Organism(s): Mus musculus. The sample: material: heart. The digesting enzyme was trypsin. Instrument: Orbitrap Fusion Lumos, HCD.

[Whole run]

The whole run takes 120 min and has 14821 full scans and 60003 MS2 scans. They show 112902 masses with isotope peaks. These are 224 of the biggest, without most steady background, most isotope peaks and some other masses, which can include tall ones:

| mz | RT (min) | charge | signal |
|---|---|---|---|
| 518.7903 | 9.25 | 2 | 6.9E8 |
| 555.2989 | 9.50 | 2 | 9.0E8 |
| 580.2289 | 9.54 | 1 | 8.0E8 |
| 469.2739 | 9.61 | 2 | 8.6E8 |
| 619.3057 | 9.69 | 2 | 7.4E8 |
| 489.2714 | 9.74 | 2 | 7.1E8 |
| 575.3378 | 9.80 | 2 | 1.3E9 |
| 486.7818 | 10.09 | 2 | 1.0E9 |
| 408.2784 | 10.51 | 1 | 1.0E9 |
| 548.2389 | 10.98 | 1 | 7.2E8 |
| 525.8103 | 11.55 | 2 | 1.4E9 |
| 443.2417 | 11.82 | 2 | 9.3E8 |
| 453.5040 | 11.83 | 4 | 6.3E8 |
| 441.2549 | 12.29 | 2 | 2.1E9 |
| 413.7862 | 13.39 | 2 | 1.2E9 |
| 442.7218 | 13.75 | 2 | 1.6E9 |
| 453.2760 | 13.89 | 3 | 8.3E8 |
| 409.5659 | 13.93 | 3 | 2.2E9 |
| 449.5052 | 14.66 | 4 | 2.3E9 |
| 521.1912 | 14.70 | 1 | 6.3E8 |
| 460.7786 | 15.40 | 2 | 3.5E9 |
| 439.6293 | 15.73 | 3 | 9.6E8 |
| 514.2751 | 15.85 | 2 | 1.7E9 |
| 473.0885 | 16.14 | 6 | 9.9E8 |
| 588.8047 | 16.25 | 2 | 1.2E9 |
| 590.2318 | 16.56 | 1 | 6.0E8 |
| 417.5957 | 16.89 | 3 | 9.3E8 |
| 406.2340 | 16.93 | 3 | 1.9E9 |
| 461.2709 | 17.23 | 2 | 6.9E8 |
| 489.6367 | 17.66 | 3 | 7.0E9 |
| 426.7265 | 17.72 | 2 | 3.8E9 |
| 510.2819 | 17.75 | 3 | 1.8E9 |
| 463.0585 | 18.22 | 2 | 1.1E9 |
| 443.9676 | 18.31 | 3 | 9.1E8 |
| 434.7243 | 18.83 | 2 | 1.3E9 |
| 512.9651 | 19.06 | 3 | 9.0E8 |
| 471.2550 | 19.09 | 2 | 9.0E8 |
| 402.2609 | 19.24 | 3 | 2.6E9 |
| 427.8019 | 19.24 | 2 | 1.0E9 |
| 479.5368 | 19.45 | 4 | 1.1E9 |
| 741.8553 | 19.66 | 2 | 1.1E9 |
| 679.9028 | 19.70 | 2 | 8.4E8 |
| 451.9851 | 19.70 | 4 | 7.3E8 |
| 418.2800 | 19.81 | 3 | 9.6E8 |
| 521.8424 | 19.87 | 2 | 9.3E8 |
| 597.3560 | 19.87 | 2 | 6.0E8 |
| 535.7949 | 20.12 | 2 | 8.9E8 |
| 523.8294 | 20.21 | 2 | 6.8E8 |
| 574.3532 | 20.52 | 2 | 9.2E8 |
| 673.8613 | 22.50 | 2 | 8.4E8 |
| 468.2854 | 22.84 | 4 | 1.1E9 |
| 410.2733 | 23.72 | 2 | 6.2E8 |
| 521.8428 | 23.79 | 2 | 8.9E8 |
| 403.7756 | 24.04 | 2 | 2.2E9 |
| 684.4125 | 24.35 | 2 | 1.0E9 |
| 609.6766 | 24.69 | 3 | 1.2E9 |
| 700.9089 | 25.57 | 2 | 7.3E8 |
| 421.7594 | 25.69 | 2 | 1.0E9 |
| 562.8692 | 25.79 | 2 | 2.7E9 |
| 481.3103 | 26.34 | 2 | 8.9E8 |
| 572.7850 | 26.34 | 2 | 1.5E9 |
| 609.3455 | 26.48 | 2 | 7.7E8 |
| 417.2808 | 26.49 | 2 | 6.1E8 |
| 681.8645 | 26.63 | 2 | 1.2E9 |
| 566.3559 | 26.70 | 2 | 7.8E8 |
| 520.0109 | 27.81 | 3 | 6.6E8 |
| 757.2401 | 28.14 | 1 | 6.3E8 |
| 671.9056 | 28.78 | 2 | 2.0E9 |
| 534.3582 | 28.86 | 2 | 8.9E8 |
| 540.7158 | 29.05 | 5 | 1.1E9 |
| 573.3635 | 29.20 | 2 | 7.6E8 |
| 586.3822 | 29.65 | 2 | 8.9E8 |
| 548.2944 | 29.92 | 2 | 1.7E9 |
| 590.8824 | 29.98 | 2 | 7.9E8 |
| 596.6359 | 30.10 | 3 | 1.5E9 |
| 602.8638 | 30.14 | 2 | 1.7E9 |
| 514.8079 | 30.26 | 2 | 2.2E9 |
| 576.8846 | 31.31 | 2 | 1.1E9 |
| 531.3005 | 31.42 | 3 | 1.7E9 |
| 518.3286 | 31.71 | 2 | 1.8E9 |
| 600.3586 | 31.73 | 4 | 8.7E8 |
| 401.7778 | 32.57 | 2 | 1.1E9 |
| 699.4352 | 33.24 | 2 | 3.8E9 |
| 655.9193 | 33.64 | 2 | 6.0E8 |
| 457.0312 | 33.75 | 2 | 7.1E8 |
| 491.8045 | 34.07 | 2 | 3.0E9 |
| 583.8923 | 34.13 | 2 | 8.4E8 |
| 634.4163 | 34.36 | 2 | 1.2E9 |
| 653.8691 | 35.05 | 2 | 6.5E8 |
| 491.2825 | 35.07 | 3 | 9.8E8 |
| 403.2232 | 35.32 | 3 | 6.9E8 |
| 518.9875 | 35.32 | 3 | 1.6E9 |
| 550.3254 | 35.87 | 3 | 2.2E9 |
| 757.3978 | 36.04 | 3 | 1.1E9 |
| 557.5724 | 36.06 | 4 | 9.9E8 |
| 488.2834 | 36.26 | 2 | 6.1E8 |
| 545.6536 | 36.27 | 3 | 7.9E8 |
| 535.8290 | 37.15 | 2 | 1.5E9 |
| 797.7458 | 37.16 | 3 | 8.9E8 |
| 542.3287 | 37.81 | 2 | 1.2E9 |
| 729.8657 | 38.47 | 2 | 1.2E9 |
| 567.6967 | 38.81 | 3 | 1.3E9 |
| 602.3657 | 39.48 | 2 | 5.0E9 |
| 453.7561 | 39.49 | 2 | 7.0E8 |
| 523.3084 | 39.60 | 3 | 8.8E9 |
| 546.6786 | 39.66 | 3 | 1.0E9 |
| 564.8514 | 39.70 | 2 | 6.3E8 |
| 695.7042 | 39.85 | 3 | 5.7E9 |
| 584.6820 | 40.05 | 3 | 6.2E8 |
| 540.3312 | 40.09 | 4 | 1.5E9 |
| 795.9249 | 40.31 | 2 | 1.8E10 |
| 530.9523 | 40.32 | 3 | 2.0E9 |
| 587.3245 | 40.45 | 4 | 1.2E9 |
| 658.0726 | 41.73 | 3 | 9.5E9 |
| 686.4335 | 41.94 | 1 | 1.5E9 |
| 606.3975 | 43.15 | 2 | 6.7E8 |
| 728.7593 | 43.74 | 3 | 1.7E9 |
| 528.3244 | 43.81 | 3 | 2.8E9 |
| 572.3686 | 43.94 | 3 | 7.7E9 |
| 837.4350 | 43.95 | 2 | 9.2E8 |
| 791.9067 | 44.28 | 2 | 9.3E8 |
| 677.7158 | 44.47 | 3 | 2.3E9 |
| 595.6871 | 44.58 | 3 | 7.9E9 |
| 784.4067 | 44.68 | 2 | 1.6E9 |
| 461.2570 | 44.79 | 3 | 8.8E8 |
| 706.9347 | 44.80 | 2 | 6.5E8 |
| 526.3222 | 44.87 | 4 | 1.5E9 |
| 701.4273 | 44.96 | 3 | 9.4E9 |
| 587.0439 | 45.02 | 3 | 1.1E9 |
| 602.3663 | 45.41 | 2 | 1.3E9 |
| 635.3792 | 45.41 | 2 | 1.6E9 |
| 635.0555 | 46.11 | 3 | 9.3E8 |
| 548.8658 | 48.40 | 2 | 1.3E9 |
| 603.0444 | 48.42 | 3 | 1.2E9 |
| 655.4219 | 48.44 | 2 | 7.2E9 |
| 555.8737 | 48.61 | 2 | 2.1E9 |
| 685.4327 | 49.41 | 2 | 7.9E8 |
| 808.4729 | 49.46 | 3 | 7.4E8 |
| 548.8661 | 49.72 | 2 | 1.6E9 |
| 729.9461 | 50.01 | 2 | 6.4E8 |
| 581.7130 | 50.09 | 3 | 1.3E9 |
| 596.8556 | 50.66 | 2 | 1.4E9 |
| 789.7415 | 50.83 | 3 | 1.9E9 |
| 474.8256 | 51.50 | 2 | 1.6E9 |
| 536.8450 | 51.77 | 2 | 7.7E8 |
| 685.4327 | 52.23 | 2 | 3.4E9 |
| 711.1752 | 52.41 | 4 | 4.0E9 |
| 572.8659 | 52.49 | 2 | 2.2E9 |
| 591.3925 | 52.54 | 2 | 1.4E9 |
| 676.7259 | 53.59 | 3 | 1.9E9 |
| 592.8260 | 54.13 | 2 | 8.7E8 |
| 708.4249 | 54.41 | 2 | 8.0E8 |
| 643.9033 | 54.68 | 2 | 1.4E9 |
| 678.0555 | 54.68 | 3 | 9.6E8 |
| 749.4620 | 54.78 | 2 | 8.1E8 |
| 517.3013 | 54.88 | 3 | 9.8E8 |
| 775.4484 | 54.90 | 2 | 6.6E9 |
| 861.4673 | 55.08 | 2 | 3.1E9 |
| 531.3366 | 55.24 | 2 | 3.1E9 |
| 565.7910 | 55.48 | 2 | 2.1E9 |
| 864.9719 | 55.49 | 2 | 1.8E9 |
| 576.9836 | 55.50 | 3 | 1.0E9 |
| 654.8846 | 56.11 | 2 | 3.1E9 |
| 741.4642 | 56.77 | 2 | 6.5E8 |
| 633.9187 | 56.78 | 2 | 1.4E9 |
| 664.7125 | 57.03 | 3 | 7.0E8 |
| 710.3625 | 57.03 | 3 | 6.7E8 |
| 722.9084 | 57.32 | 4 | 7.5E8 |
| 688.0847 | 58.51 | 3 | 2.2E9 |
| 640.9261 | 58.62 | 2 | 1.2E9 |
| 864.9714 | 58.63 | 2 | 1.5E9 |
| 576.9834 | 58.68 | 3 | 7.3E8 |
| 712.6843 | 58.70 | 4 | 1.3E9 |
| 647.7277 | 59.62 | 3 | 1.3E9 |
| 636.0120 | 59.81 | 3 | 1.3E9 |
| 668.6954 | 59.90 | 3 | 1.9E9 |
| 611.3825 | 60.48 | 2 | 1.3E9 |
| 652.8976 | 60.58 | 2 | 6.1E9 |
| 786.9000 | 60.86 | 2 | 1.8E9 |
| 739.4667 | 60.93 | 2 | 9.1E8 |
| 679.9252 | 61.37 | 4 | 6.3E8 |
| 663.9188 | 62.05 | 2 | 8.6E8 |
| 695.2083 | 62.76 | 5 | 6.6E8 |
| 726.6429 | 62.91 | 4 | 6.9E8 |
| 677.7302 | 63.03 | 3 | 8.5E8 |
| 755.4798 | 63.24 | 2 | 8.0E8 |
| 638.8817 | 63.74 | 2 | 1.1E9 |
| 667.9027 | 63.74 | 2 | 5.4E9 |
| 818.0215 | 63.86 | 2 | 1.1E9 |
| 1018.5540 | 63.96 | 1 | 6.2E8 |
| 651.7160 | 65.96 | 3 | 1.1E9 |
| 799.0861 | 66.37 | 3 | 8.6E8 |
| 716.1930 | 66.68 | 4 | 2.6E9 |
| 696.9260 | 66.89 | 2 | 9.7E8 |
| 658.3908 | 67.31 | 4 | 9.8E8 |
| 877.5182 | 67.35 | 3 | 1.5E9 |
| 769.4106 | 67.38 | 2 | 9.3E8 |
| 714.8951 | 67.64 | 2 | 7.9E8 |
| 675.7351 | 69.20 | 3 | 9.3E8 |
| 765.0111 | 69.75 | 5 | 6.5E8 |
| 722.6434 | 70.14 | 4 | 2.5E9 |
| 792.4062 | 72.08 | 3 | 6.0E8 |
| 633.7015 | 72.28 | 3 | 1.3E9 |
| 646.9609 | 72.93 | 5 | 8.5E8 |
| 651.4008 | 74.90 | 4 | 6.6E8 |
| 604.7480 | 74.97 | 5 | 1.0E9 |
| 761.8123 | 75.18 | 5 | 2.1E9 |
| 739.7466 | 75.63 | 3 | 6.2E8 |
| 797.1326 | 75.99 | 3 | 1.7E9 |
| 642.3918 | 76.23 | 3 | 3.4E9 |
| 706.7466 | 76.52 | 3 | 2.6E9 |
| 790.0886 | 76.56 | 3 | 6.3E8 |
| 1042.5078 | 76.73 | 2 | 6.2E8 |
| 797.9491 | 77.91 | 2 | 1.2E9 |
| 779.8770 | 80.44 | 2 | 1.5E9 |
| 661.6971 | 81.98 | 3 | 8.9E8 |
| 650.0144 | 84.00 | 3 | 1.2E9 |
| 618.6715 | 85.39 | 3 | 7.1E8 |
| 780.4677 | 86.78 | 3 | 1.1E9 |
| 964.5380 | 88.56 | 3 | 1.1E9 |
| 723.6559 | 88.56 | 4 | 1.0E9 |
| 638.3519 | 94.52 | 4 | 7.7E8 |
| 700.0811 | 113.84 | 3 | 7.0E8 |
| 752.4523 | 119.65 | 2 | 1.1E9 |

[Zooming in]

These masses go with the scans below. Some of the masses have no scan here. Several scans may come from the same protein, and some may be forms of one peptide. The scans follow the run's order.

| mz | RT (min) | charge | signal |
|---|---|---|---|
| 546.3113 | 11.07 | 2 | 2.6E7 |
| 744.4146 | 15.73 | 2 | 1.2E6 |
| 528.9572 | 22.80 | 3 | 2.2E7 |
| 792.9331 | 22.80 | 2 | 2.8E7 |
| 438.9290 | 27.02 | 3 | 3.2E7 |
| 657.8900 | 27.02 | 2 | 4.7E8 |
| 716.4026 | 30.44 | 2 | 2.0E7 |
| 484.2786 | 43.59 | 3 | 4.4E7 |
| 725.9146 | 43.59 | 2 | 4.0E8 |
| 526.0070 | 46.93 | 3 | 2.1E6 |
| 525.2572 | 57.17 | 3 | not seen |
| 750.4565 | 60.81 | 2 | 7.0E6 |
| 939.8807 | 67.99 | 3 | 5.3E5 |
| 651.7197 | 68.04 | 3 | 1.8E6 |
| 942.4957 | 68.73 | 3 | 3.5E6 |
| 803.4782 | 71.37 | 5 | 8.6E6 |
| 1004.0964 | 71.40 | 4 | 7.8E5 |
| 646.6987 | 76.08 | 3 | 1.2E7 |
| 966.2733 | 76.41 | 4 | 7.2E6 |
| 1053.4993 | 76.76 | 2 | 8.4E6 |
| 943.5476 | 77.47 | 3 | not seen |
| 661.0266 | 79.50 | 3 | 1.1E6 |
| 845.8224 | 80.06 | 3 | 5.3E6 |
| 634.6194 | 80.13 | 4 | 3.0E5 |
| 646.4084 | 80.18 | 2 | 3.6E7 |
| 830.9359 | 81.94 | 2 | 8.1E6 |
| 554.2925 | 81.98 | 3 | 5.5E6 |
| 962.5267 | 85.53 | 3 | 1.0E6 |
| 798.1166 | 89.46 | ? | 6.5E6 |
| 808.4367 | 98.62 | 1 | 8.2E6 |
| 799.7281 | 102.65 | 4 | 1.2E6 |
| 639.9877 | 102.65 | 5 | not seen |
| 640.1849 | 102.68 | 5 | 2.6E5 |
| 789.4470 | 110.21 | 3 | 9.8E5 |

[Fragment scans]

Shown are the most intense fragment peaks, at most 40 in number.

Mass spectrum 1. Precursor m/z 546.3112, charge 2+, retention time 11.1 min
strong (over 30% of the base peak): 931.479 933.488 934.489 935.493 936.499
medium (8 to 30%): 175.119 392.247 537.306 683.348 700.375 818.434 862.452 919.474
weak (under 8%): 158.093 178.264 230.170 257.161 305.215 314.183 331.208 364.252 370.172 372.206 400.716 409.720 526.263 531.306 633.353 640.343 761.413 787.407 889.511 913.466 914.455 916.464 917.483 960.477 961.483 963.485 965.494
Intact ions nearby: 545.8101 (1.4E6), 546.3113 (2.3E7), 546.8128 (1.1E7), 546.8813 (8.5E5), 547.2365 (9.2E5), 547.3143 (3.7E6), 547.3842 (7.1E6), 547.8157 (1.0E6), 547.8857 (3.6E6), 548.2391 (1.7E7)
Best hit: [+304.2071]-SPGSQGVR
ID confidence: near certain
From: NADH dehydrogenase [ubiquinone] 1 alpha subcomplex subunit 2 (Ndufa2, Q9CQ75)
Matched peaks:
ion	m/z
y(1)-NH3	158.09
y(1)	175.12
y(2)-NH3	257.16
cleaved tag	305.22
y(3)-NH3	314.18
y(3)	331.21
a(1)	364.25
int PGSQ	370.17
b(1)	392.25
int PGSQGV	526.26
prec-H2O++	537.31
b(4)	633.35
y(7)-NH3	683.35
y(7)	700.38
b(5)	761.41
b(6)	818.43

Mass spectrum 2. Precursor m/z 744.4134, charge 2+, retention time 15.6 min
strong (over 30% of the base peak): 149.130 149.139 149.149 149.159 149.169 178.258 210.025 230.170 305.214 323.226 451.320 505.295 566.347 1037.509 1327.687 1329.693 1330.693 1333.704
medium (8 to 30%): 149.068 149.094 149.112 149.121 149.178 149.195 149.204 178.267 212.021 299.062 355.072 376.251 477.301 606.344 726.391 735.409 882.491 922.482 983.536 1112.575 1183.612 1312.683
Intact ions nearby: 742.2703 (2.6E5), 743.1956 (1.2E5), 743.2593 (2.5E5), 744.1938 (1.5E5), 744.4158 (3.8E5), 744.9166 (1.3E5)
Best hit: [+304.2071]-AETTSQDK[+304.2071]
ID confidence: near certain
From: Apoptosis-associated speck-like protein containing a CARD (Pycard, Q9EPB4)
Matched peaks:
ion	m/z
cleaved tag	305.21
b(1)	376.25
y(1)	451.32
a(2)	477.30
b(2)	505.30
y(2)	566.35
b(3)	606.34
prec-H2O++	735.41
y(5)	882.49
b(6)	922.48
y(6)	983.54
b(7)	1037.51
y(7)	1112.58

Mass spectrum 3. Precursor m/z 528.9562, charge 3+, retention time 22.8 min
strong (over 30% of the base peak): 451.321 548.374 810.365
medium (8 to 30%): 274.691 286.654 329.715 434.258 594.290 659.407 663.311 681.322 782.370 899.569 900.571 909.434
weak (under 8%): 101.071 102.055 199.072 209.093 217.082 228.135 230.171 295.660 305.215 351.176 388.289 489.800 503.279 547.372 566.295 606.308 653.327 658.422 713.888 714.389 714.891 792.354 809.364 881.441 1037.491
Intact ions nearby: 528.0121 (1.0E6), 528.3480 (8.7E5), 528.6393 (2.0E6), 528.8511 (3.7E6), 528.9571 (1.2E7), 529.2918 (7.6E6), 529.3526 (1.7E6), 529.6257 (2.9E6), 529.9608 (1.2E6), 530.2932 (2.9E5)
Best hit: [+304.2071]-EC[+57.0215]SEVQPK[+304.2071]
ID confidence: near certain
From: NADH dehydrogenase [ubiquinone] 1 alpha subcomplex subunit 2 (Ndufa2, Q9CQ75)
Matched peaks:
ion	m/z
Imm-Q	101.07
Imm-E	102.06
int SE-H2O	199.07
int SE	217.08
int VQ	228.14
y(2)++	274.69
cleaved tag	305.22
b(1)	434.26
y(1)	451.32
y(2)	548.37
a(2)	566.30
b(2)	594.29
a(3)	653.33
y(3)-H2O	658.42
y(3)-NH3	659.41
b(3)-H2O	663.31
b(3)	681.32
a(4)	782.37
b(4)-H2O	792.35
b(4)	810.37
a(5)	881.44
b(5)	909.43
b(6)	1037.49

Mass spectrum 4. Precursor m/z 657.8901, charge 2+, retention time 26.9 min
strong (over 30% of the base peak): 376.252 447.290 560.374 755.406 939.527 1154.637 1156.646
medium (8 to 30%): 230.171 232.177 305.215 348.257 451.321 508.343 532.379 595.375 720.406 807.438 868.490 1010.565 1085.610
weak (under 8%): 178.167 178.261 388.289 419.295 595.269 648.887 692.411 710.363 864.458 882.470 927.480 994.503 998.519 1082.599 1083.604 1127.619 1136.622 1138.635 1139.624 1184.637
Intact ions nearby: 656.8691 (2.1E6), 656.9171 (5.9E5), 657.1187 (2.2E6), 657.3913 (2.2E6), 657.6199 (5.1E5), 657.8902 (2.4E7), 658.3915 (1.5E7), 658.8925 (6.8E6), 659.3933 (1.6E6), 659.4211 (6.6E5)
Best hit: [+304.2071]-AAIC[+57.0215]SGK[+304.2071]
ID confidence: near certain
From: Glyceraldehyde-3-phosphate dehydrogenase (Gapdh, P16858)
Matched peaks:
ion	m/z
cleaved tag	305.22
a(1)	348.26
b(1)	376.25
a(2)	419.30
b(2)	447.29
y(1)	451.32
y(2)	508.34
a(3)	532.38
b(3)	560.37
y(3)	595.38
prec-H2O++	648.89
a(4)	692.41
b(4)	720.41
y(4)	755.41
b(5)	807.44
b(6)	864.46
y(5)	868.49
y(6)	939.53

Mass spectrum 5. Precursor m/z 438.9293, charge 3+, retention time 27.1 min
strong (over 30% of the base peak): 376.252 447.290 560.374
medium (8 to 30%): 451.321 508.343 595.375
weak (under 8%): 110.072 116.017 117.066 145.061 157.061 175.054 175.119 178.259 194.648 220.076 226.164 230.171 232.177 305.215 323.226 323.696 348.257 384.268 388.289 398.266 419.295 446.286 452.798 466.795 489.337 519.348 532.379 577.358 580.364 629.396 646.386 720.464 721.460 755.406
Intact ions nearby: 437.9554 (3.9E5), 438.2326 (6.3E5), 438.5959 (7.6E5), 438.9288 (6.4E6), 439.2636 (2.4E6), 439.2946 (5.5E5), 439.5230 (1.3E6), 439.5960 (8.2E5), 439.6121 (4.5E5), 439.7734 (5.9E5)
The same neutral mass as scan 4, in a different charge state and at about the same time. Shared peaks include that scan's b(1), b(2), b(3), y(1), y(2), y(3) and y(4).
Best hit: [+304.2071]-AAIC[+57.0215]SGK[+304.2071]
ID confidence: near certain
From: Glyceraldehyde-3-phosphate dehydrogenase (Gapdh, P16858)
Matched peaks:
ion	m/z
int SG-CO	117.07
int SG	145.06
y(1)++	226.16
cleaved tag	305.22
a(1)	348.26
b(1)	376.25
a(2)	419.30
b(2)	447.29
y(1)	451.32
y(2)	508.34
a(3)	532.38
b(3)	560.37
y(3)-H2O	577.36
y(3)	595.38
y(4)	755.41

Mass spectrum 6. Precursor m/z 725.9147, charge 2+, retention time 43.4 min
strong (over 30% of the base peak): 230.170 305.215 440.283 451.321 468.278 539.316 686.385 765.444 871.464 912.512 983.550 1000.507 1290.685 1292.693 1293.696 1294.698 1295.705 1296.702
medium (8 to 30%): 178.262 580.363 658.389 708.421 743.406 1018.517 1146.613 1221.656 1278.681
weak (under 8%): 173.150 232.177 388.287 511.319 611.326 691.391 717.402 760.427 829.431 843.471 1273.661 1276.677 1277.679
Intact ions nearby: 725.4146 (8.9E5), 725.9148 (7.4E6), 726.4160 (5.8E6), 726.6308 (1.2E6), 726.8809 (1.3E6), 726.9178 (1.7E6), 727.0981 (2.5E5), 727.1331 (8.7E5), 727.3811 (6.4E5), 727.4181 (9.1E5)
Best hit: [+304.2071]-YAFGQEK[+304.2071]
ID confidence: near certain
From: NADH dehydrogenase [ubiquinone] 1 alpha subcomplex subunit 2 (Ndufa2, Q9CQ75)
Matched peaks:
ion	m/z
cleaved tag	305.22
a(1)	440.28
y(1)	451.32
b(1)	468.28
a(2)	511.32
b(2)	539.32
y(2)	580.36
a(3)	658.39
b(3)	686.39
y(3)-NH3	691.39
y(3)	708.42
prec-NH3++	717.40
b(4)	743.41
y(4)	765.44
a(5)	843.47
b(5)	871.46
y(5)	912.51
y(6)	983.55
b(6)	1000.51

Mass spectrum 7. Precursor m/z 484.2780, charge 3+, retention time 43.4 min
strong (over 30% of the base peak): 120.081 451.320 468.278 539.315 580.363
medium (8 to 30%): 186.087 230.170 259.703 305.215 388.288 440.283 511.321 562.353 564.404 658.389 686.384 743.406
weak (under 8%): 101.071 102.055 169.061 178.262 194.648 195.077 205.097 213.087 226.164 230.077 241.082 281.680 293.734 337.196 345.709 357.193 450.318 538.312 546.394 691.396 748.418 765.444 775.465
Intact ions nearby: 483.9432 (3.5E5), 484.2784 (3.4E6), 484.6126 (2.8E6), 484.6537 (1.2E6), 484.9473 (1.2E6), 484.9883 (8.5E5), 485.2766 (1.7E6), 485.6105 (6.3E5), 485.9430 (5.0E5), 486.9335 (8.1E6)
Same neutral mass as scan 6, at another charge and at about the same time. Shared peaks include that scan's b(1), b(2), b(3), b(4), y(1), y(2) and y(4).
Best hit: [+304.2071]-YAFGQEK[+304.2071]
ID confidence: near certain
From: NADH dehydrogenase [ubiquinone] 1 alpha subcomplex subunit 2 (Ndufa2, Q9CQ75)
Matched peaks:
ion	m/z
Imm-Q	101.07
Imm-E	102.06
Imm-F	120.08
int GQ	186.09
int FG	205.10
y(1)++	226.16
y(2)-H2O++	281.68
cleaved tag	305.22
y(3)-H2O++	345.71
a(1)	440.28
y(1)	451.32
b(1)	468.28
a(2)	511.32
b(2)	539.32
y(2)-H2O	562.35
y(2)	580.36
a(3)	658.39
b(3)	686.38
y(3)-NH3	691.40
b(4)	743.41
y(4)-NH3	748.42
y(4)	765.44

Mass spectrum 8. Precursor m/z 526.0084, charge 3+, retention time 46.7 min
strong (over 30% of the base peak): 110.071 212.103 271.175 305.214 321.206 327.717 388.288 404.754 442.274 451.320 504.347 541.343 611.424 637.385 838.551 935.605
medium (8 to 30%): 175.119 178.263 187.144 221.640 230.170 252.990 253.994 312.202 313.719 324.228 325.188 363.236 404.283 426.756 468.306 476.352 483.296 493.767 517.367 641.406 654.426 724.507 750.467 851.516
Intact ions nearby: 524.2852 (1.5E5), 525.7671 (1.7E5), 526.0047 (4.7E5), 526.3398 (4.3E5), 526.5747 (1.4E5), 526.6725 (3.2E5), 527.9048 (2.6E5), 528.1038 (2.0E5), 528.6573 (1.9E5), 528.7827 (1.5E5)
Best hit: K[+304.2071]AHPNLPILIR
ID confidence: likely
Other candidates: [+304.2071]-KAHPNLPILIR (long shot)
From: NADH dehydrogenase [ubiquinone] 1 alpha subcomplex subunit 2 (Ndufa2, Q9CQ75)
Matched peaks (top candidate):
ion	m/z
Imm-H	110.07
y(1)	175.12
int PN	212.10
y(2)-NH3	271.18
cleaved tag	305.21
b(3)-H2O++	312.20
b(3)++	321.21
int LPI	324.23
int PNL	325.19
b(5)++	426.76
y(8)++	468.31
a(2)	476.35
b(6)++	483.30
b(2)	504.35
y(5)	611.42
b(3)	641.41
y(6)	724.51
y(7)	838.55
y(8)	935.61

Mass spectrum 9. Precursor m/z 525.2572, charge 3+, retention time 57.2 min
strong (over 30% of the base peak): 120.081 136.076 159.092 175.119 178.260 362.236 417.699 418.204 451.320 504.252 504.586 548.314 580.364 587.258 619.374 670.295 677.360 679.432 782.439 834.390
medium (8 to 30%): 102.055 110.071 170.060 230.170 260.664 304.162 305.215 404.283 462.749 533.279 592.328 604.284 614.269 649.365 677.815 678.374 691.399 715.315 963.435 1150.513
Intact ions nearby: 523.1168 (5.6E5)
Best hit: unassigned

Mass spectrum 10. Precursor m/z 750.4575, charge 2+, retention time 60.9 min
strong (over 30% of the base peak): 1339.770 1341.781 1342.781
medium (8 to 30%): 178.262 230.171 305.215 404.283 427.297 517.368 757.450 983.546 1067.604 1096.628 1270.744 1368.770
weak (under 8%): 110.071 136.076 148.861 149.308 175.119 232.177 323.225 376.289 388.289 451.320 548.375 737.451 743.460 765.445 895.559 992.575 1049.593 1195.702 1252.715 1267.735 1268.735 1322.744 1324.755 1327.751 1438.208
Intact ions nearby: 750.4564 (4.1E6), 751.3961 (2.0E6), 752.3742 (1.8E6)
Best hit: [+304.2071]-VIPELNGK[+304.2071] with a sodium ion in place of a proton (+21.982 Da); the site is not settled
ID confidence: very likely
From: Glyceraldehyde-3-phosphate dehydrogenase (Gapdh, P16858)
Matched peaks:
ion	m/z
cleaved tag	305.22
a(1)	376.29
b(1)	404.28
y(1)	451.32
b(2)	517.37
a(4)	737.45
b(4)	765.45
y(6)	983.55
b(6)	992.58
b(7)	1049.59
y(7)	1096.63

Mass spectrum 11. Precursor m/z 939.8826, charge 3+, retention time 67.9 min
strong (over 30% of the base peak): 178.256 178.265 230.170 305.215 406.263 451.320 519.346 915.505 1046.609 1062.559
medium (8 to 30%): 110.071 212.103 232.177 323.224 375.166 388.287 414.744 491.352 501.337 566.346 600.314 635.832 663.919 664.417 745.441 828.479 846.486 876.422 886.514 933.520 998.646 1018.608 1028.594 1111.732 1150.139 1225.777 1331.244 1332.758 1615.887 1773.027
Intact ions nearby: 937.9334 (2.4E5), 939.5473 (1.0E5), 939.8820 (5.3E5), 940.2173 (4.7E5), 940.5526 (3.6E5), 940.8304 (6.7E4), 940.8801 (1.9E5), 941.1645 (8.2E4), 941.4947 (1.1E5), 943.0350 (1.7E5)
Best hit: [+304.2071]-TLPETSLPNYATNLK[+304.2071]DK[+304.2071]
ID confidence: near certain
From: Hyccin (Hycc1, Q6P9N1)
Matched peaks:
ion	m/z
int PN	212.10
cleaved tag	305.22
int PNY	375.17
b(1)	406.26
y(1)	451.32
a(2)	491.35
b(2)-H2O	501.34
b(2)	519.35
y(2)	566.35
y(6)++	663.92
y(6)++ 13C	664.42
b(4)	745.44
b(5)-H2O	828.48
b(5)	846.49
y(10)++	886.51
b(6)-H2O	915.51
b(6)	933.52
y(3)	998.65
a(7)	1018.61
b(7)-H2O	1028.59
b(7)	1046.61
y(4)	1111.73
y(15)++	1150.14
y(5)	1225.78

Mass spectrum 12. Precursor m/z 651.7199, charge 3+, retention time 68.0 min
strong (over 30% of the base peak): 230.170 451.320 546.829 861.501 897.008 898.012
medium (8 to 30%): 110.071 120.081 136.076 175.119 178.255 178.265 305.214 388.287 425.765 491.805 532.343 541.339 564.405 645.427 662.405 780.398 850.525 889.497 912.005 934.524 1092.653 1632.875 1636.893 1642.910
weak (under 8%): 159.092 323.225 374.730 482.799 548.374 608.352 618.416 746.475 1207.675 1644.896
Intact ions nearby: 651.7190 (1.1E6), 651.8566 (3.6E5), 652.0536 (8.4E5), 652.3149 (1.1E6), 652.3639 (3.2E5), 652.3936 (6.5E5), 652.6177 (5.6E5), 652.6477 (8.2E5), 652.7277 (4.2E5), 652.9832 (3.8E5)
Best hit: [+42.0106]-ASLK[+304.2071]DLEGK[+304.2071]WR
ID confidence: very likely
From: Fatty acid-binding protein 5 (Fabp5, Q05816)
Matched peaks:
ion	m/z
Imm-W	159.09
y(1)	175.12
cleaved tag	305.21
y(4)++	425.77
y(6)++	546.83
b(4)	746.48
y(4)	850.53
b(5)	861.50
y(6)	1092.65
y(7)	1207.68

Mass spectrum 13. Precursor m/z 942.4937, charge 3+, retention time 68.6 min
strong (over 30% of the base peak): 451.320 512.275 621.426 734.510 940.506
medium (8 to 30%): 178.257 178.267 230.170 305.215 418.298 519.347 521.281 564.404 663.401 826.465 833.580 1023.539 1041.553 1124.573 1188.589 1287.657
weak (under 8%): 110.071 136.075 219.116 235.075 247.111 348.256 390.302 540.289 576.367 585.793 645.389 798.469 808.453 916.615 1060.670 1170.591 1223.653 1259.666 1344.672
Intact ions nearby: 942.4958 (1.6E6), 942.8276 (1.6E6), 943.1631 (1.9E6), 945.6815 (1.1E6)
Best hit: [+304.2071]-LTGSYNTM[+15.9949]VGNNEGSM[+15.9949]VLGLK[+304.2071]
ID confidence: near certain
From: Sorting and assembly machinery component 50 homolog (Samm50, Q8BGH2)
Matched peaks:
ion	m/z
Imm-Y	136.08
int M[+15.9949]V-CO	219.12
int SM[+15.9949]	235.08
int M[+15.9949]V	247.11
cleaved tag	305.22
a(1)	390.30
b(1)	418.30
y(1)	451.32
b(2)	519.35
y(2)	564.40
b(3)	576.37
y(3)	621.43
b(4)-H2O	645.39
b(4)	663.40
y(4)	734.51
a(5)	798.47
b(5)-H2O	808.45
b(5)	826.47
y(5)	833.58
y(6)-CH4SO	916.62
b(6)	940.51
b(7)-H2O	1023.54
b(7)	1041.55
y(8)-CH4SO	1060.67
b(8)	1188.59
b(9)-CH4SO	1223.65
a(9)	1259.67
b(9)	1287.66
b(10)	1344.67

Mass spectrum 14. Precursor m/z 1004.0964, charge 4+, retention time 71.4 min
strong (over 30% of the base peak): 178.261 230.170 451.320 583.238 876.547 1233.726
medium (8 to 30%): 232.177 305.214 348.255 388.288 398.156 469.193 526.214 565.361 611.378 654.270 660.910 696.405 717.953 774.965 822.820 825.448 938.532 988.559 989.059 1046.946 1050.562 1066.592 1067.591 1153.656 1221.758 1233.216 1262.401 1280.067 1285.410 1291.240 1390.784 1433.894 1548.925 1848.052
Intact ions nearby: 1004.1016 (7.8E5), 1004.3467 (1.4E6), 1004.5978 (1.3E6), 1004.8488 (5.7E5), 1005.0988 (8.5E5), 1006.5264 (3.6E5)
Best hit: [+304.2071]-AENGK[+304.2071]LVIN[+0.9840]GK[+304.2071]PITIFQERDPTNIK[+304.2071]
ID confidence: toss-up
From: Glyceraldehyde-3-phosphate dehydrogenase (Gapdh, P16858), if the peptide is right
Matched peaks:
ion	m/z
cleaved tag	305.21
a(1)	348.26
y(1)	451.32
b(6)++	611.38
b(7)++	660.91
b(9)++	774.97
y(5)	876.55
y(14)++	988.56
y(14)++ 13C	989.06
y(16)++	1233.22
b(8)	1433.89
b(9)	1548.93

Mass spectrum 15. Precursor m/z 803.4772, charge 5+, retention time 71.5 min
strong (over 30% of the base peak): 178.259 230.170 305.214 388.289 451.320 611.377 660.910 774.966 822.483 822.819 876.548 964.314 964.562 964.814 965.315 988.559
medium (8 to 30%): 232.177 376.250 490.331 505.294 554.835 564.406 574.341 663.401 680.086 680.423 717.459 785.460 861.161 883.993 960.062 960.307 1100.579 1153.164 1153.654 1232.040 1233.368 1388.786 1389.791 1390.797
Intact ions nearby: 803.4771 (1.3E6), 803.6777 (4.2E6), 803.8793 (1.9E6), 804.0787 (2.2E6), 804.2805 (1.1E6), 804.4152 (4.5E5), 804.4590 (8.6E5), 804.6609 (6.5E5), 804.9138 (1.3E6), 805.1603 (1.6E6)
Best hit: [+304.2071]-AENGK[+304.2071]LVIN[+0.9840]GK[+304.2071]PITIFQERDPTNIK[+304.2071]
ID confidence: very likely
From: Glyceraldehyde-3-phosphate dehydrogenase (Gapdh, P16858)
Matched peaks:
ion	m/z
cleaved tag	305.21
b(1)	376.25
y(1)	451.32
b(2)	505.29
b(5)++	554.84
y(2)	564.41
y(7)++	574.34
b(6)++	611.38
b(7)++	660.91
b(11)+++	680.09
b(11)+++ 13C	680.42
b(8)++	717.46
b(9)++	774.97
y(16)+++	822.48
y(16)+++ 13C	822.82
y(5)	876.55
y(14)++	988.56

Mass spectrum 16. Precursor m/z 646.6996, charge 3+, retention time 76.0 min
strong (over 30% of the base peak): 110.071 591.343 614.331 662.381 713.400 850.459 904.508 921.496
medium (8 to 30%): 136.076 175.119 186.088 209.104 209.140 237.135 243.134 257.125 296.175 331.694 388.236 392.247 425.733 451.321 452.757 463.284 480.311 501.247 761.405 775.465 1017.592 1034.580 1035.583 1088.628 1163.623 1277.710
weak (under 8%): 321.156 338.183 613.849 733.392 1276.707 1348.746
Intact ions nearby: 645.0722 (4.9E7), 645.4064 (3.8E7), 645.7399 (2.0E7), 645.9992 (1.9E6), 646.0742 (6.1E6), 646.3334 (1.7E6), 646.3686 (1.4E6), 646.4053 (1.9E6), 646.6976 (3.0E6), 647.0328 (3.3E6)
Best hit: [+304.2071]-SAQALELAHVLYYR
ID confidence: near certain
From: Transmembrane protein 143 (Tmem143, Q8VD26)
Matched peaks:
ion	m/z
Imm-H	110.07
Imm-Y	136.08
y(1)	175.12
int AH	209.10
int HV-CO	209.14
int HV	237.14
int LE	243.13
y(2)-NH3	321.16
y(2)	338.18
b(1)	392.25
y(6)++	425.73
b(2)	463.28
y(3)	501.25
b(3)	591.34
y(4)	614.33
b(4)	662.38
y(5)	713.40
b(5)	775.47
y(6)	850.46
b(6)	904.51
y(7)	921.50
b(7)	1017.59
y(8)	1034.58
y(8) 13C	1035.58
b(8)	1088.63
y(9)	1163.62
y(10)	1276.71
y(10) 13C	1277.71

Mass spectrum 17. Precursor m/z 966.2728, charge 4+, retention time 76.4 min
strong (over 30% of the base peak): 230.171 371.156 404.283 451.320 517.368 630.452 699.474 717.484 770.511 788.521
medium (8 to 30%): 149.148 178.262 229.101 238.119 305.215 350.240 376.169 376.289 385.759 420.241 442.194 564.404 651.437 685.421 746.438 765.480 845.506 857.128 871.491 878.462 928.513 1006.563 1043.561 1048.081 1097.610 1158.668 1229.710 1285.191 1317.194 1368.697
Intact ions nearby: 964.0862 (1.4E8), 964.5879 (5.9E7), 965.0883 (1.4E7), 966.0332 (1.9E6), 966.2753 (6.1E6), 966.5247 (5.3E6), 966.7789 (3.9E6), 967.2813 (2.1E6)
Best hit: [+304.2071]-VIISAPSADAPMFVM[+15.9949]GVNHEK[+304.2071]YDNSLK[+304.2071]
ID confidence: toss-up
Other candidates: [+304.2071]-VIISAPSADAPM[+15.9949]FVMGVNHEK[+304.2071]YDNSLK[+304.2071] (toss-up)
From: Glyceraldehyde-3-phosphate dehydrogenase (Gapdh, P16858)
Matched peaks (top candidate):
ion	m/z
int PM	229.10
cleaved tag	305.22
int PSAD	371.16
int PMF	376.17
a(1)	376.29
b(1)	404.28
int PSADA	442.19
y(1)	451.32
b(2)	517.37
y(2)	564.40
b(3)	630.45
y(3)	651.44
b(4)-H2O	699.47
b(4)	717.48
y(4)	765.48
b(5)-H2O	770.51
b(5)	788.52
y(9)++	871.49
y(17)+++	878.46
y(10)++	928.51
y(12)++	1006.56
y(6)	1043.56
b(9)	1158.67
b(10)	1229.71
y(17)-CH4SO++	1285.19
y(17)++	1317.19

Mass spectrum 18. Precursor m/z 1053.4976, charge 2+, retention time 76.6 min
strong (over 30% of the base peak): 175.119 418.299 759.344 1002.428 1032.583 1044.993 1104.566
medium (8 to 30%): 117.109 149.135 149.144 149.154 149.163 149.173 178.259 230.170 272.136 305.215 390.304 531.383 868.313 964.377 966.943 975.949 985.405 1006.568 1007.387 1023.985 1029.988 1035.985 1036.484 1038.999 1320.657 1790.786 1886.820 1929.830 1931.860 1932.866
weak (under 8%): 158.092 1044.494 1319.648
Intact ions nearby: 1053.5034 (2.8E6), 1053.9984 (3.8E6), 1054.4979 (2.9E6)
Best hit: [+304.2071]-LISWYDNEYGYSNR + a sodium ion in place of a proton (+21.982 Da) (site open)
ID confidence: toss-up
From: Glyceraldehyde-3-phosphate dehydrogenase (Gapdh, P16858), if the peptide is right
Matched peaks:
ion	m/z
y(1)-NH3	158.09
y(1)	175.12
y(2)-NH3	272.14
cleaved tag	305.22
a(1)	390.30
b(1)	418.30
b(2)	531.38
y(6)	759.34
y(8)-NH3	985.41
y(8)	1002.43
prec-H2O++	1044.49
prec-NH3++	1044.99
b(6)	1104.57
b(13)	1931.86
b(13) 13C	1932.87

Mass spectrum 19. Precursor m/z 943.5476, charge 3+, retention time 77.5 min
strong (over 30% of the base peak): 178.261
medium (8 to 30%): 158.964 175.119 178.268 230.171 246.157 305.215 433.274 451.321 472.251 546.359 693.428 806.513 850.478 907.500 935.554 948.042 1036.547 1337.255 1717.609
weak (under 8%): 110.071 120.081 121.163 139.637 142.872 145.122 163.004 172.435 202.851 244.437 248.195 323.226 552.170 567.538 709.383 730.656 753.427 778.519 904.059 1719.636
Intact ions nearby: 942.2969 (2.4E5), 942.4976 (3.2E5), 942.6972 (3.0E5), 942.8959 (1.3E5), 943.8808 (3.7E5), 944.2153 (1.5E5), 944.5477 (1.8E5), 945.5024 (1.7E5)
Best hit: [+304.2071]-QLFLEPSQK[+304.2071]LEGPPALPEAR
ID confidence: near certain
From: Pentatricopeptide repeat-containing protein 1, mitochondrial (Ptcd1, Q8C2E4)
Matched peaks:
ion	m/z
Imm-F	120.08
y(1)	175.12
y(2)	246.16
cleaved tag	305.22
b(1)	433.27
y(4)	472.25
b(2)	546.36
b(3)	693.43
y(7)	753.43
a(4)	778.52
b(4)	806.51
y(8)	850.48
y(9)	907.50
b(5)	935.55
y(10)	1036.55

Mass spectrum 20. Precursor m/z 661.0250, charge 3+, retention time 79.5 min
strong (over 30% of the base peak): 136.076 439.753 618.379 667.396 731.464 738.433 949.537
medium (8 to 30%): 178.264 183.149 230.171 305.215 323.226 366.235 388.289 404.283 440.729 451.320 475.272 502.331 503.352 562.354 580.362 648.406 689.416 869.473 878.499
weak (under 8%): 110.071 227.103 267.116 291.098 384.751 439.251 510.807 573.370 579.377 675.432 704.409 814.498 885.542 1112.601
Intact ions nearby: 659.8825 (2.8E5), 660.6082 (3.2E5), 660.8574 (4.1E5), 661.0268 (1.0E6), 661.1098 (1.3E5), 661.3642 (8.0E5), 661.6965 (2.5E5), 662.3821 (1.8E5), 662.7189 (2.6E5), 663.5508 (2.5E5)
Best hit: [+304.2071]-VVDLM[+15.9949]AYMASK[+304.2071]E
ID confidence: near certain
From: Glyceraldehyde-3-phosphate dehydrogenase (Gapdh, P16858)
Matched peaks:
ion	m/z
Imm-Y	136.08
cleaved tag	305.22
b(1)	404.28
b(2)	503.35
y(2)-H2O	562.35
y(2)	580.36
b(3)	618.38
y(3)	667.40
b(4)	731.46
y(4)	738.43
b(5)-CH4SO	814.50
y(5)	869.47
b(5)	878.50
b(6)-CH4SO	885.54
b(6)	949.54
b(7)	1112.60

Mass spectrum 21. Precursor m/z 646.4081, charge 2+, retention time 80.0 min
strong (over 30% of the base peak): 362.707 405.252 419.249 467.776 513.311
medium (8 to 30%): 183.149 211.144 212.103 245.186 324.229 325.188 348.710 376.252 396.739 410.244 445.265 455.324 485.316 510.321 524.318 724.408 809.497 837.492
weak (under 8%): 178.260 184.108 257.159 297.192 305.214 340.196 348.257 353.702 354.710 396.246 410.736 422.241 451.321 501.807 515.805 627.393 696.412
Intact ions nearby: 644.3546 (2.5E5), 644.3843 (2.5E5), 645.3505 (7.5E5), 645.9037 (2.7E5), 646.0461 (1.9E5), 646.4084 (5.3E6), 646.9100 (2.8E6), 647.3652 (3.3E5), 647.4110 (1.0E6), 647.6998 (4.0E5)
Best hit: [+304.2071]-AHPNLPILI
ID confidence: near certain
From: NADH dehydrogenase [ubiquinone] 1 alpha subcomplex subunit 2 (Ndufa2, Q9CQ75)
Matched peaks:
ion	m/z
int LP-CO	183.15
int PN-CO	184.11
int LP	211.14
int PN	212.10
y(2)	245.19
cleaved tag	305.21
int LPI	324.23
int PNL	325.19
a(1)	348.26
b(4)-H2O++	353.70
b(4)++	362.71
b(1)	376.25
b(5)-H2O++	410.24
b(5)-NH3++	410.74
b(5)++	419.25
int PNLP	422.24
y(4)	455.32
b(6)++	467.78
a(2)	485.32
b(2)	513.31
b(7)-NH3++	515.81
b(7)++	524.32
a(4)	696.41
b(4)	724.41
a(5)	809.50
b(5)	837.49

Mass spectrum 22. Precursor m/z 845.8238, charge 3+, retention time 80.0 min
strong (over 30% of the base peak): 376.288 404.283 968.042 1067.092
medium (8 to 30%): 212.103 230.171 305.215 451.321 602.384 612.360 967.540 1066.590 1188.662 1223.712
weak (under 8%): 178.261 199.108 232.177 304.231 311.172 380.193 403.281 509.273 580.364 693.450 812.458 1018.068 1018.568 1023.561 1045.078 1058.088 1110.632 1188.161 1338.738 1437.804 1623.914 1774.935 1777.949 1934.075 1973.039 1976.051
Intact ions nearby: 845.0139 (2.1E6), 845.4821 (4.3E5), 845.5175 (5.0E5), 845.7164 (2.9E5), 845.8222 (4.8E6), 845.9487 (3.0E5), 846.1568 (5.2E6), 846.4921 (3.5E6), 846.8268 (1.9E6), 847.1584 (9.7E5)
Best hit: [+304.2071]-VPTPNVSVVDLTC[+57.0215]RLEK[+304.2071]
ID confidence: near certain
From: Glyceraldehyde-3-phosphate dehydrogenase (Gapdh, P16858)
Matched peaks:
ion	m/z
int PT	199.11
int PN	212.10
cleaved tag	305.22
int PNV	311.17
a(1)	376.29
b(1)	404.28
y(1)	451.32
int PTPNV	509.27
y(2)	580.36
b(3)	602.38
y(7)++	612.36
y(3)	693.45
y(11)++	812.46
y(14)++	967.54
y(14)++ 13C	968.04
y(15)++	1018.07
y(15)++ 13C	1018.57
y(16)++	1066.59
y(16)++ 13C	1067.09
y(6)	1110.63
y(7)	1223.71
y(8)	1338.74
y(9)	1437.80
y(11)	1623.91
y(14)	1934.08

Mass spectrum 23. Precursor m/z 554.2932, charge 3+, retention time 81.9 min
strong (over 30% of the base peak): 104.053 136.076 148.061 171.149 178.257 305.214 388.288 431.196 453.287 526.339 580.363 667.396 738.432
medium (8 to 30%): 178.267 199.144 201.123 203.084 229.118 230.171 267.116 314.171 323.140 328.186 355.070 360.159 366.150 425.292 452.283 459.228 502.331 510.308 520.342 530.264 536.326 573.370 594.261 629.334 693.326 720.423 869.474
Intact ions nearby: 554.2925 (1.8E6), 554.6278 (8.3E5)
Relative to scan 20, the neutral mass is about 320.20 Da lighter. Shared peaks include scan 20's y(2), y(3), y(4) and y(5). Moved by the same mass: scan 20's b(6) to 629.33.
Best hit: VVDLMAYMASK[+304.2071]E
ID confidence: near certain
From: Glyceraldehyde-3-phosphate dehydrogenase (Gapdh, P16858)
Matched peaks:
ion	m/z
Imm-M	104.05
Imm-Y	136.08
y(1)	148.06
a(2)	171.15
b(2)	199.14
cleaved tag	305.21
b(3)	314.17
int VDL	328.19
int DLM	360.16
int MAY	366.15
int DLMA	431.20
int VDLM	459.23
y(2)	580.36
b(6)	629.33
y(3)	667.40
y(4)-H2O	720.42
y(4)	738.43
y(5)	869.47

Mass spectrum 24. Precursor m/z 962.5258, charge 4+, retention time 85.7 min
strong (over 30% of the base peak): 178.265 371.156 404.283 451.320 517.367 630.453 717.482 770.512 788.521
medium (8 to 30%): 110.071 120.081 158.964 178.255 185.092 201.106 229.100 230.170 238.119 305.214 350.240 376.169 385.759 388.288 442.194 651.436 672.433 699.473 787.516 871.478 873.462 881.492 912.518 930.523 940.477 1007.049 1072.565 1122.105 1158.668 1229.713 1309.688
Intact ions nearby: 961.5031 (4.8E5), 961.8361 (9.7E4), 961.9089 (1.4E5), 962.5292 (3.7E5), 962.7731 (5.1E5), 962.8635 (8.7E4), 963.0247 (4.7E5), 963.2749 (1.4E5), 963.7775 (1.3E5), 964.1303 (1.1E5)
Best hit: [+304.2071]-VIISAPSADAPMFVMGVNHEK[+304.2071]YDN[+0.9840]SLK[+304.2071]
ID confidence: very likely
Other candidates: [+304.2071]-VIISAPSADAPMFVMGVN[+0.9840]HEK[+304.2071]YDNSLK[+304.2071] (long shot)
From: Glyceraldehyde-3-phosphate dehydrogenase (Gapdh, P16858)
Matched peaks (top candidate):
ion	m/z
Imm-H	110.07
Imm-F	120.08
int PS	185.09
int PM-CO	201.11
int PM	229.10
cleaved tag	305.21
int PSAD	371.16
int PMF	376.17
b(1)	404.28
int PSADA	442.19
y(1)	451.32
b(2)	517.37
b(3)	630.45
y(3)	651.44
b(4)-H2O	699.47
b(4)	717.48
b(5)-H2O	770.51
b(5)	788.52
y(17)+++	873.46
y(5)	881.49
y(12)++	1007.05
y(13)++	1072.57
y(14)++	1122.11
b(9)	1158.67
b(10)	1229.71
y(17)++	1309.69

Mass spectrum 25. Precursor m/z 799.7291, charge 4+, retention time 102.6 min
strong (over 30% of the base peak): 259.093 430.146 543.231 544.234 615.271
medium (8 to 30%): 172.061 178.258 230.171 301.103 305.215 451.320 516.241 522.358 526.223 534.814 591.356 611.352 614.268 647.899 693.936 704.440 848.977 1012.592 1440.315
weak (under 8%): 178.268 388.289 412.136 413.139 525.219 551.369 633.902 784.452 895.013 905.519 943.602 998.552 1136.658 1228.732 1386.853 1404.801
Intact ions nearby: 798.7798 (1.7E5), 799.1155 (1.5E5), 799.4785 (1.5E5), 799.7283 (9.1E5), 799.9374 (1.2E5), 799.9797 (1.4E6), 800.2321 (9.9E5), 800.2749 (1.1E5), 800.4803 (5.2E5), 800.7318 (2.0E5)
Best hit: [+304.2071]-TK[+304.2071]DDIIIC[+57.0215]EIGEVFK[+304.2071]AK[+304.2071]
ID confidence: near certain
From: Sorting and assembly machinery component 50 homolog (Samm50, Q8BGH2)
Matched peaks:
ion	m/z
cleaved tag	305.22
y(1)	451.32
y(2)	522.36
b(4)++	534.81
y(4)++	551.37
b(5)++	591.36
b(6)++	647.90
y(7)++	693.94
b(7)++	704.44
b(8)++	784.45
b(9)++	848.98
y(10)++	895.01
b(10)++	905.52
b(12)++	998.55
y(7)	1386.85

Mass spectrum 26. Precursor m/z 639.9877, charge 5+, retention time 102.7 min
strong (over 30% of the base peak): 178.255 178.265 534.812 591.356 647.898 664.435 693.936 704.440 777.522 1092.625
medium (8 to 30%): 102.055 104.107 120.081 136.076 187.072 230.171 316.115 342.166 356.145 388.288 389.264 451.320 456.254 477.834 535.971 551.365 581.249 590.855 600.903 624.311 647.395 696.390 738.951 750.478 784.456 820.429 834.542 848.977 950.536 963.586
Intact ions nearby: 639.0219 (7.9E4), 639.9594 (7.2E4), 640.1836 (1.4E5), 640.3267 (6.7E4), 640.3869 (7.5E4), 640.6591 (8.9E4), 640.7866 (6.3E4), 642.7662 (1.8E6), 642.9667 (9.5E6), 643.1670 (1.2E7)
The same neutral mass as scan 25, at another charge and at about the same time. Recurring here: that scan's b(5)++, b(6)++, b(7)++, b(8)++, b(9)++, y(1), y(4)++ and y(7)++.
Best hit: [+304.2071]-TK[+304.2071]DDIIIC[+57.0215]EIGEVFK[+304.2071]AK[+304.2071]
ID confidence: very likely
From: Sorting and assembly machinery component 50 homolog (Samm50, Q8BGH2)
Matched peaks:
ion	m/z
Imm-E	102.06
Imm-F	120.08
int GE	187.07
y(1)	451.32
y(3)++	477.83
b(4)++	534.81
y(4)++	551.37
b(5)++	591.36
y(5)++	600.90
b(6)++	647.90
y(7)++	693.94
b(7)++	704.44
y(8)++	750.48
b(8)++	784.46
b(9)++	848.98

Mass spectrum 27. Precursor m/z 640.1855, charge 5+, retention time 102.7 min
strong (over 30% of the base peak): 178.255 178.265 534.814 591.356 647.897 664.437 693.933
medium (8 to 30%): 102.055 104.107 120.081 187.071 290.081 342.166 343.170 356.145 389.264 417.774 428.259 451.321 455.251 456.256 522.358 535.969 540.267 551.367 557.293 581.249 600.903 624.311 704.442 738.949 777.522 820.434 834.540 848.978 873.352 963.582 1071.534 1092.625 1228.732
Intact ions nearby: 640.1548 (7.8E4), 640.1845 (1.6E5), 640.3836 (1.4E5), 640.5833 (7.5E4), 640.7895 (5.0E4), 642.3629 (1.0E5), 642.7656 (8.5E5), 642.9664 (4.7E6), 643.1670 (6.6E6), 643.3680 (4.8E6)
Best hit: [+304.2071]-TK[+304.2071]DDIIIC[+57.0215]EIGEVFK[+304.2071]AK[+304.2071] with an M+1 precursor
ID confidence: near certain
From: Sorting and assembly machinery component 50 homolog (Samm50, Q8BGH2)
Matched peaks:
ion	m/z
Imm-E	102.06
Imm-F	120.08
int GE	187.07
int C[+57.0215]E	290.08
y(1)	451.32
y(2)	522.36
b(4)++	534.81
y(4)++	551.37
b(5)++	591.36
y(5)++	600.90
b(6)++	647.90
y(7)++	693.93
b(7)++	704.44
b(9)++	848.98

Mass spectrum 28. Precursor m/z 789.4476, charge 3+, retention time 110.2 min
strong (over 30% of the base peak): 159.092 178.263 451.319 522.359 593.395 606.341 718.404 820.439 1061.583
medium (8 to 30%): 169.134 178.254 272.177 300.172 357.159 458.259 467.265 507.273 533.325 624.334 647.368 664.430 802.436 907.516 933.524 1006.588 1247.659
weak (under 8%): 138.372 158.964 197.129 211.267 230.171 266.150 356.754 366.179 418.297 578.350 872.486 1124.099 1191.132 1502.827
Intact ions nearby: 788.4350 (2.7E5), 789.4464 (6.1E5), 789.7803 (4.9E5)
Best hit: [+304.2071]-LDEGTIQWIVDQAAAK[+304.2071]
ID confidence: near certain
From: Myotubularin-related protein 5 (Sbf1, Q6ZPE2)
Matched peaks:
ion	m/z
Imm-W	159.09
int WI-CO	272.18
int WI	300.17
b(1)	418.30
y(1)	451.32
y(2)	522.36
b(2)	533.33
y(3)	593.40
y(4)	664.43
b(5)-H2O	802.44
b(5)	820.44
y(6)	907.52
b(6)	933.52
y(7)	1006.59
b(7)	1061.58
b(8)	1247.66

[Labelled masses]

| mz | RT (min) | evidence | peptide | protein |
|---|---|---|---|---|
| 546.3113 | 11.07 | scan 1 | [+304.2071]-SPGSQGVR | Ndufa2 |
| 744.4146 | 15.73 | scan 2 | [+304.2071]-AETTSQDK[+304.2071] | Pycard |
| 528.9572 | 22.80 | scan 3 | [+304.2071]-EC[+57.0215]SEVQPK[+304.2071] | Ndufa2 |
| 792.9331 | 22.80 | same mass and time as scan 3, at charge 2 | [+304.2071]-EC[+57.0215]SEVQPK[+304.2071] | Ndufa2 |
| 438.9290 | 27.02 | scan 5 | [+304.2071]-AAIC[+57.0215]SGK[+304.2071] | Gapdh |
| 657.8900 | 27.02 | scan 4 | [+304.2071]-AAIC[+57.0215]SGK[+304.2071] | Gapdh |
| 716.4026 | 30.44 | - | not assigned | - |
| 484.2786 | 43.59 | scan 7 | [+304.2071]-YAFGQEK[+304.2071] | Ndufa2 |
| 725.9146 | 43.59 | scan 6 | [+304.2071]-YAFGQEK[+304.2071] | Ndufa2 |
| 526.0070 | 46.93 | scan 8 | K[+304.2071]AHPNLPILIR (site uncertain) | Ndufa2 |
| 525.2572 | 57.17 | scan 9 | not assigned | - |
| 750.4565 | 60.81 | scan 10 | [+304.2071]-VIPELNGK[+304.2071] and a sodium ion in place of a proton (+21.982 Da), position not fixed by the fragments | Gapdh |
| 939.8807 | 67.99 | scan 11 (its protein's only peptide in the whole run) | [+304.2071]-TLPETSLPNYATNLK[+304.2071]DK[+304.2071] | Hycc1 (rests on one peptide) |
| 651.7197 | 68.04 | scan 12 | [+42.0106]-ASLK[+304.2071]DLEGK[+304.2071]WR | Fabp5 |
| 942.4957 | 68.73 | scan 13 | [+304.2071]-LTGSYNTM[+15.9949]VGNNEGSM[+15.9949]VLGLK[+304.2071] | Samm50 |
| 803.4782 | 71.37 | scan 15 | [+304.2071]-AENGK[+304.2071]LVIN[+0.9840]GK[+304.2071]PITIFQERDPTNIK[+304.2071] | Gapdh |
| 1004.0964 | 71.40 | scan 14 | [+304.2071]-AENGK[+304.2071]LVIN[+0.9840]GK[+304.2071]PITIFQERDPTNIK[+304.2071] (only a guess) | Gapdh, if the peptide is right |
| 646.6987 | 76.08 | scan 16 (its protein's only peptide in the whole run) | [+304.2071]-SAQALELAHVLYYR | Tmem143 (rests on one peptide) |
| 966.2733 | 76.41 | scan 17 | [+304.2071]-VIISAPSADAPMFVM[+15.9949]GVNHEK[+304.2071]YDNSLK[+304.2071] (site uncertain) | Gapdh |
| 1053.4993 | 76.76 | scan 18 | [+304.2071]-LISWYDNEYGYSNR + a sodium ion in place of a proton (+21.982 Da) (site open) (only a guess) | Gapdh, if the peptide is right |
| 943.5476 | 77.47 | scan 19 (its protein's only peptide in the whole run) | [+304.2071]-QLFLEPSQK[+304.2071]LEGPPALPEAR | Ptcd1 (rests on one peptide) |
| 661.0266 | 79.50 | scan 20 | [+304.2071]-VVDLM[+15.9949]AYMASK[+304.2071]E | Gapdh |
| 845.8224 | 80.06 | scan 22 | [+304.2071]-VPTPNVSVVDLTC[+57.0215]RLEK[+304.2071] | Gapdh |
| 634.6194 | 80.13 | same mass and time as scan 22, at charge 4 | [+304.2071]-VPTPNVSVVDLTC[+57.0215]RLEK[+304.2071] | Gapdh |
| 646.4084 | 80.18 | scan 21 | [+304.2071]-AHPNLPILI | Ndufa2 |
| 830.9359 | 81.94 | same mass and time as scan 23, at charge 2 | VVDLMAYMASK[+304.2071]E | Gapdh |
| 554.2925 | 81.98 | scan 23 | VVDLMAYMASK[+304.2071]E | Gapdh |
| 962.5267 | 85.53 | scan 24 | [+304.2071]-VIISAPSADAPMFVMGVNHEK[+304.2071]YDN[+0.9840]SLK[+304.2071] (site uncertain) | Gapdh |
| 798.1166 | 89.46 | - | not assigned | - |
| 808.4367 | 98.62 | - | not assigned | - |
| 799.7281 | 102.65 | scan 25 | [+304.2071]-TK[+304.2071]DDIIIC[+57.0215]EIGEVFK[+304.2071]AK[+304.2071] | Samm50 |
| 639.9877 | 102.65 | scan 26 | [+304.2071]-TK[+304.2071]DDIIIC[+57.0215]EIGEVFK[+304.2071]AK[+304.2071] | Samm50 |
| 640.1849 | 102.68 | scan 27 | [+304.2071]-TK[+304.2071]DDIIIC[+57.0215]EIGEVFK[+304.2071]AK[+304.2071] with an M+1 precursor | Samm50 |
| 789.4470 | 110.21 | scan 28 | [+304.2071]-LDEGTIQWIVDQAAAK[+304.2071] | Sbf1 |

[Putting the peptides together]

- Scans 1, 3, 6, 7, 8 and 21: 5 peptides of NADH dehydrogenase [ubiquinone] 1 alpha subcomplex subunit 2 (Ndufa2, Q9CQ75). These scans cover residues 27-34, 46-64 and 69-75 of its 99 residues.
- Scans 4, 5, 10, 15, 17, 20, 22, 23 and 24: 6 peptides of Glyceraldehyde-3-phosphate dehydrogenase (Gapdh, P16858). These scans cover residues 19-25, 60-84, 117-143, 218-225, 233-249 and 322-333 of its 333 residues. Scans 14 and 18 may belong here too.
- Scans 13, 25, 26 and 27: 2 peptides of Sorting and assembly machinery component 50 homolog (Samm50, Q8BGH2). These scans cover residues 58-74 and 128-148 of its 469 residues.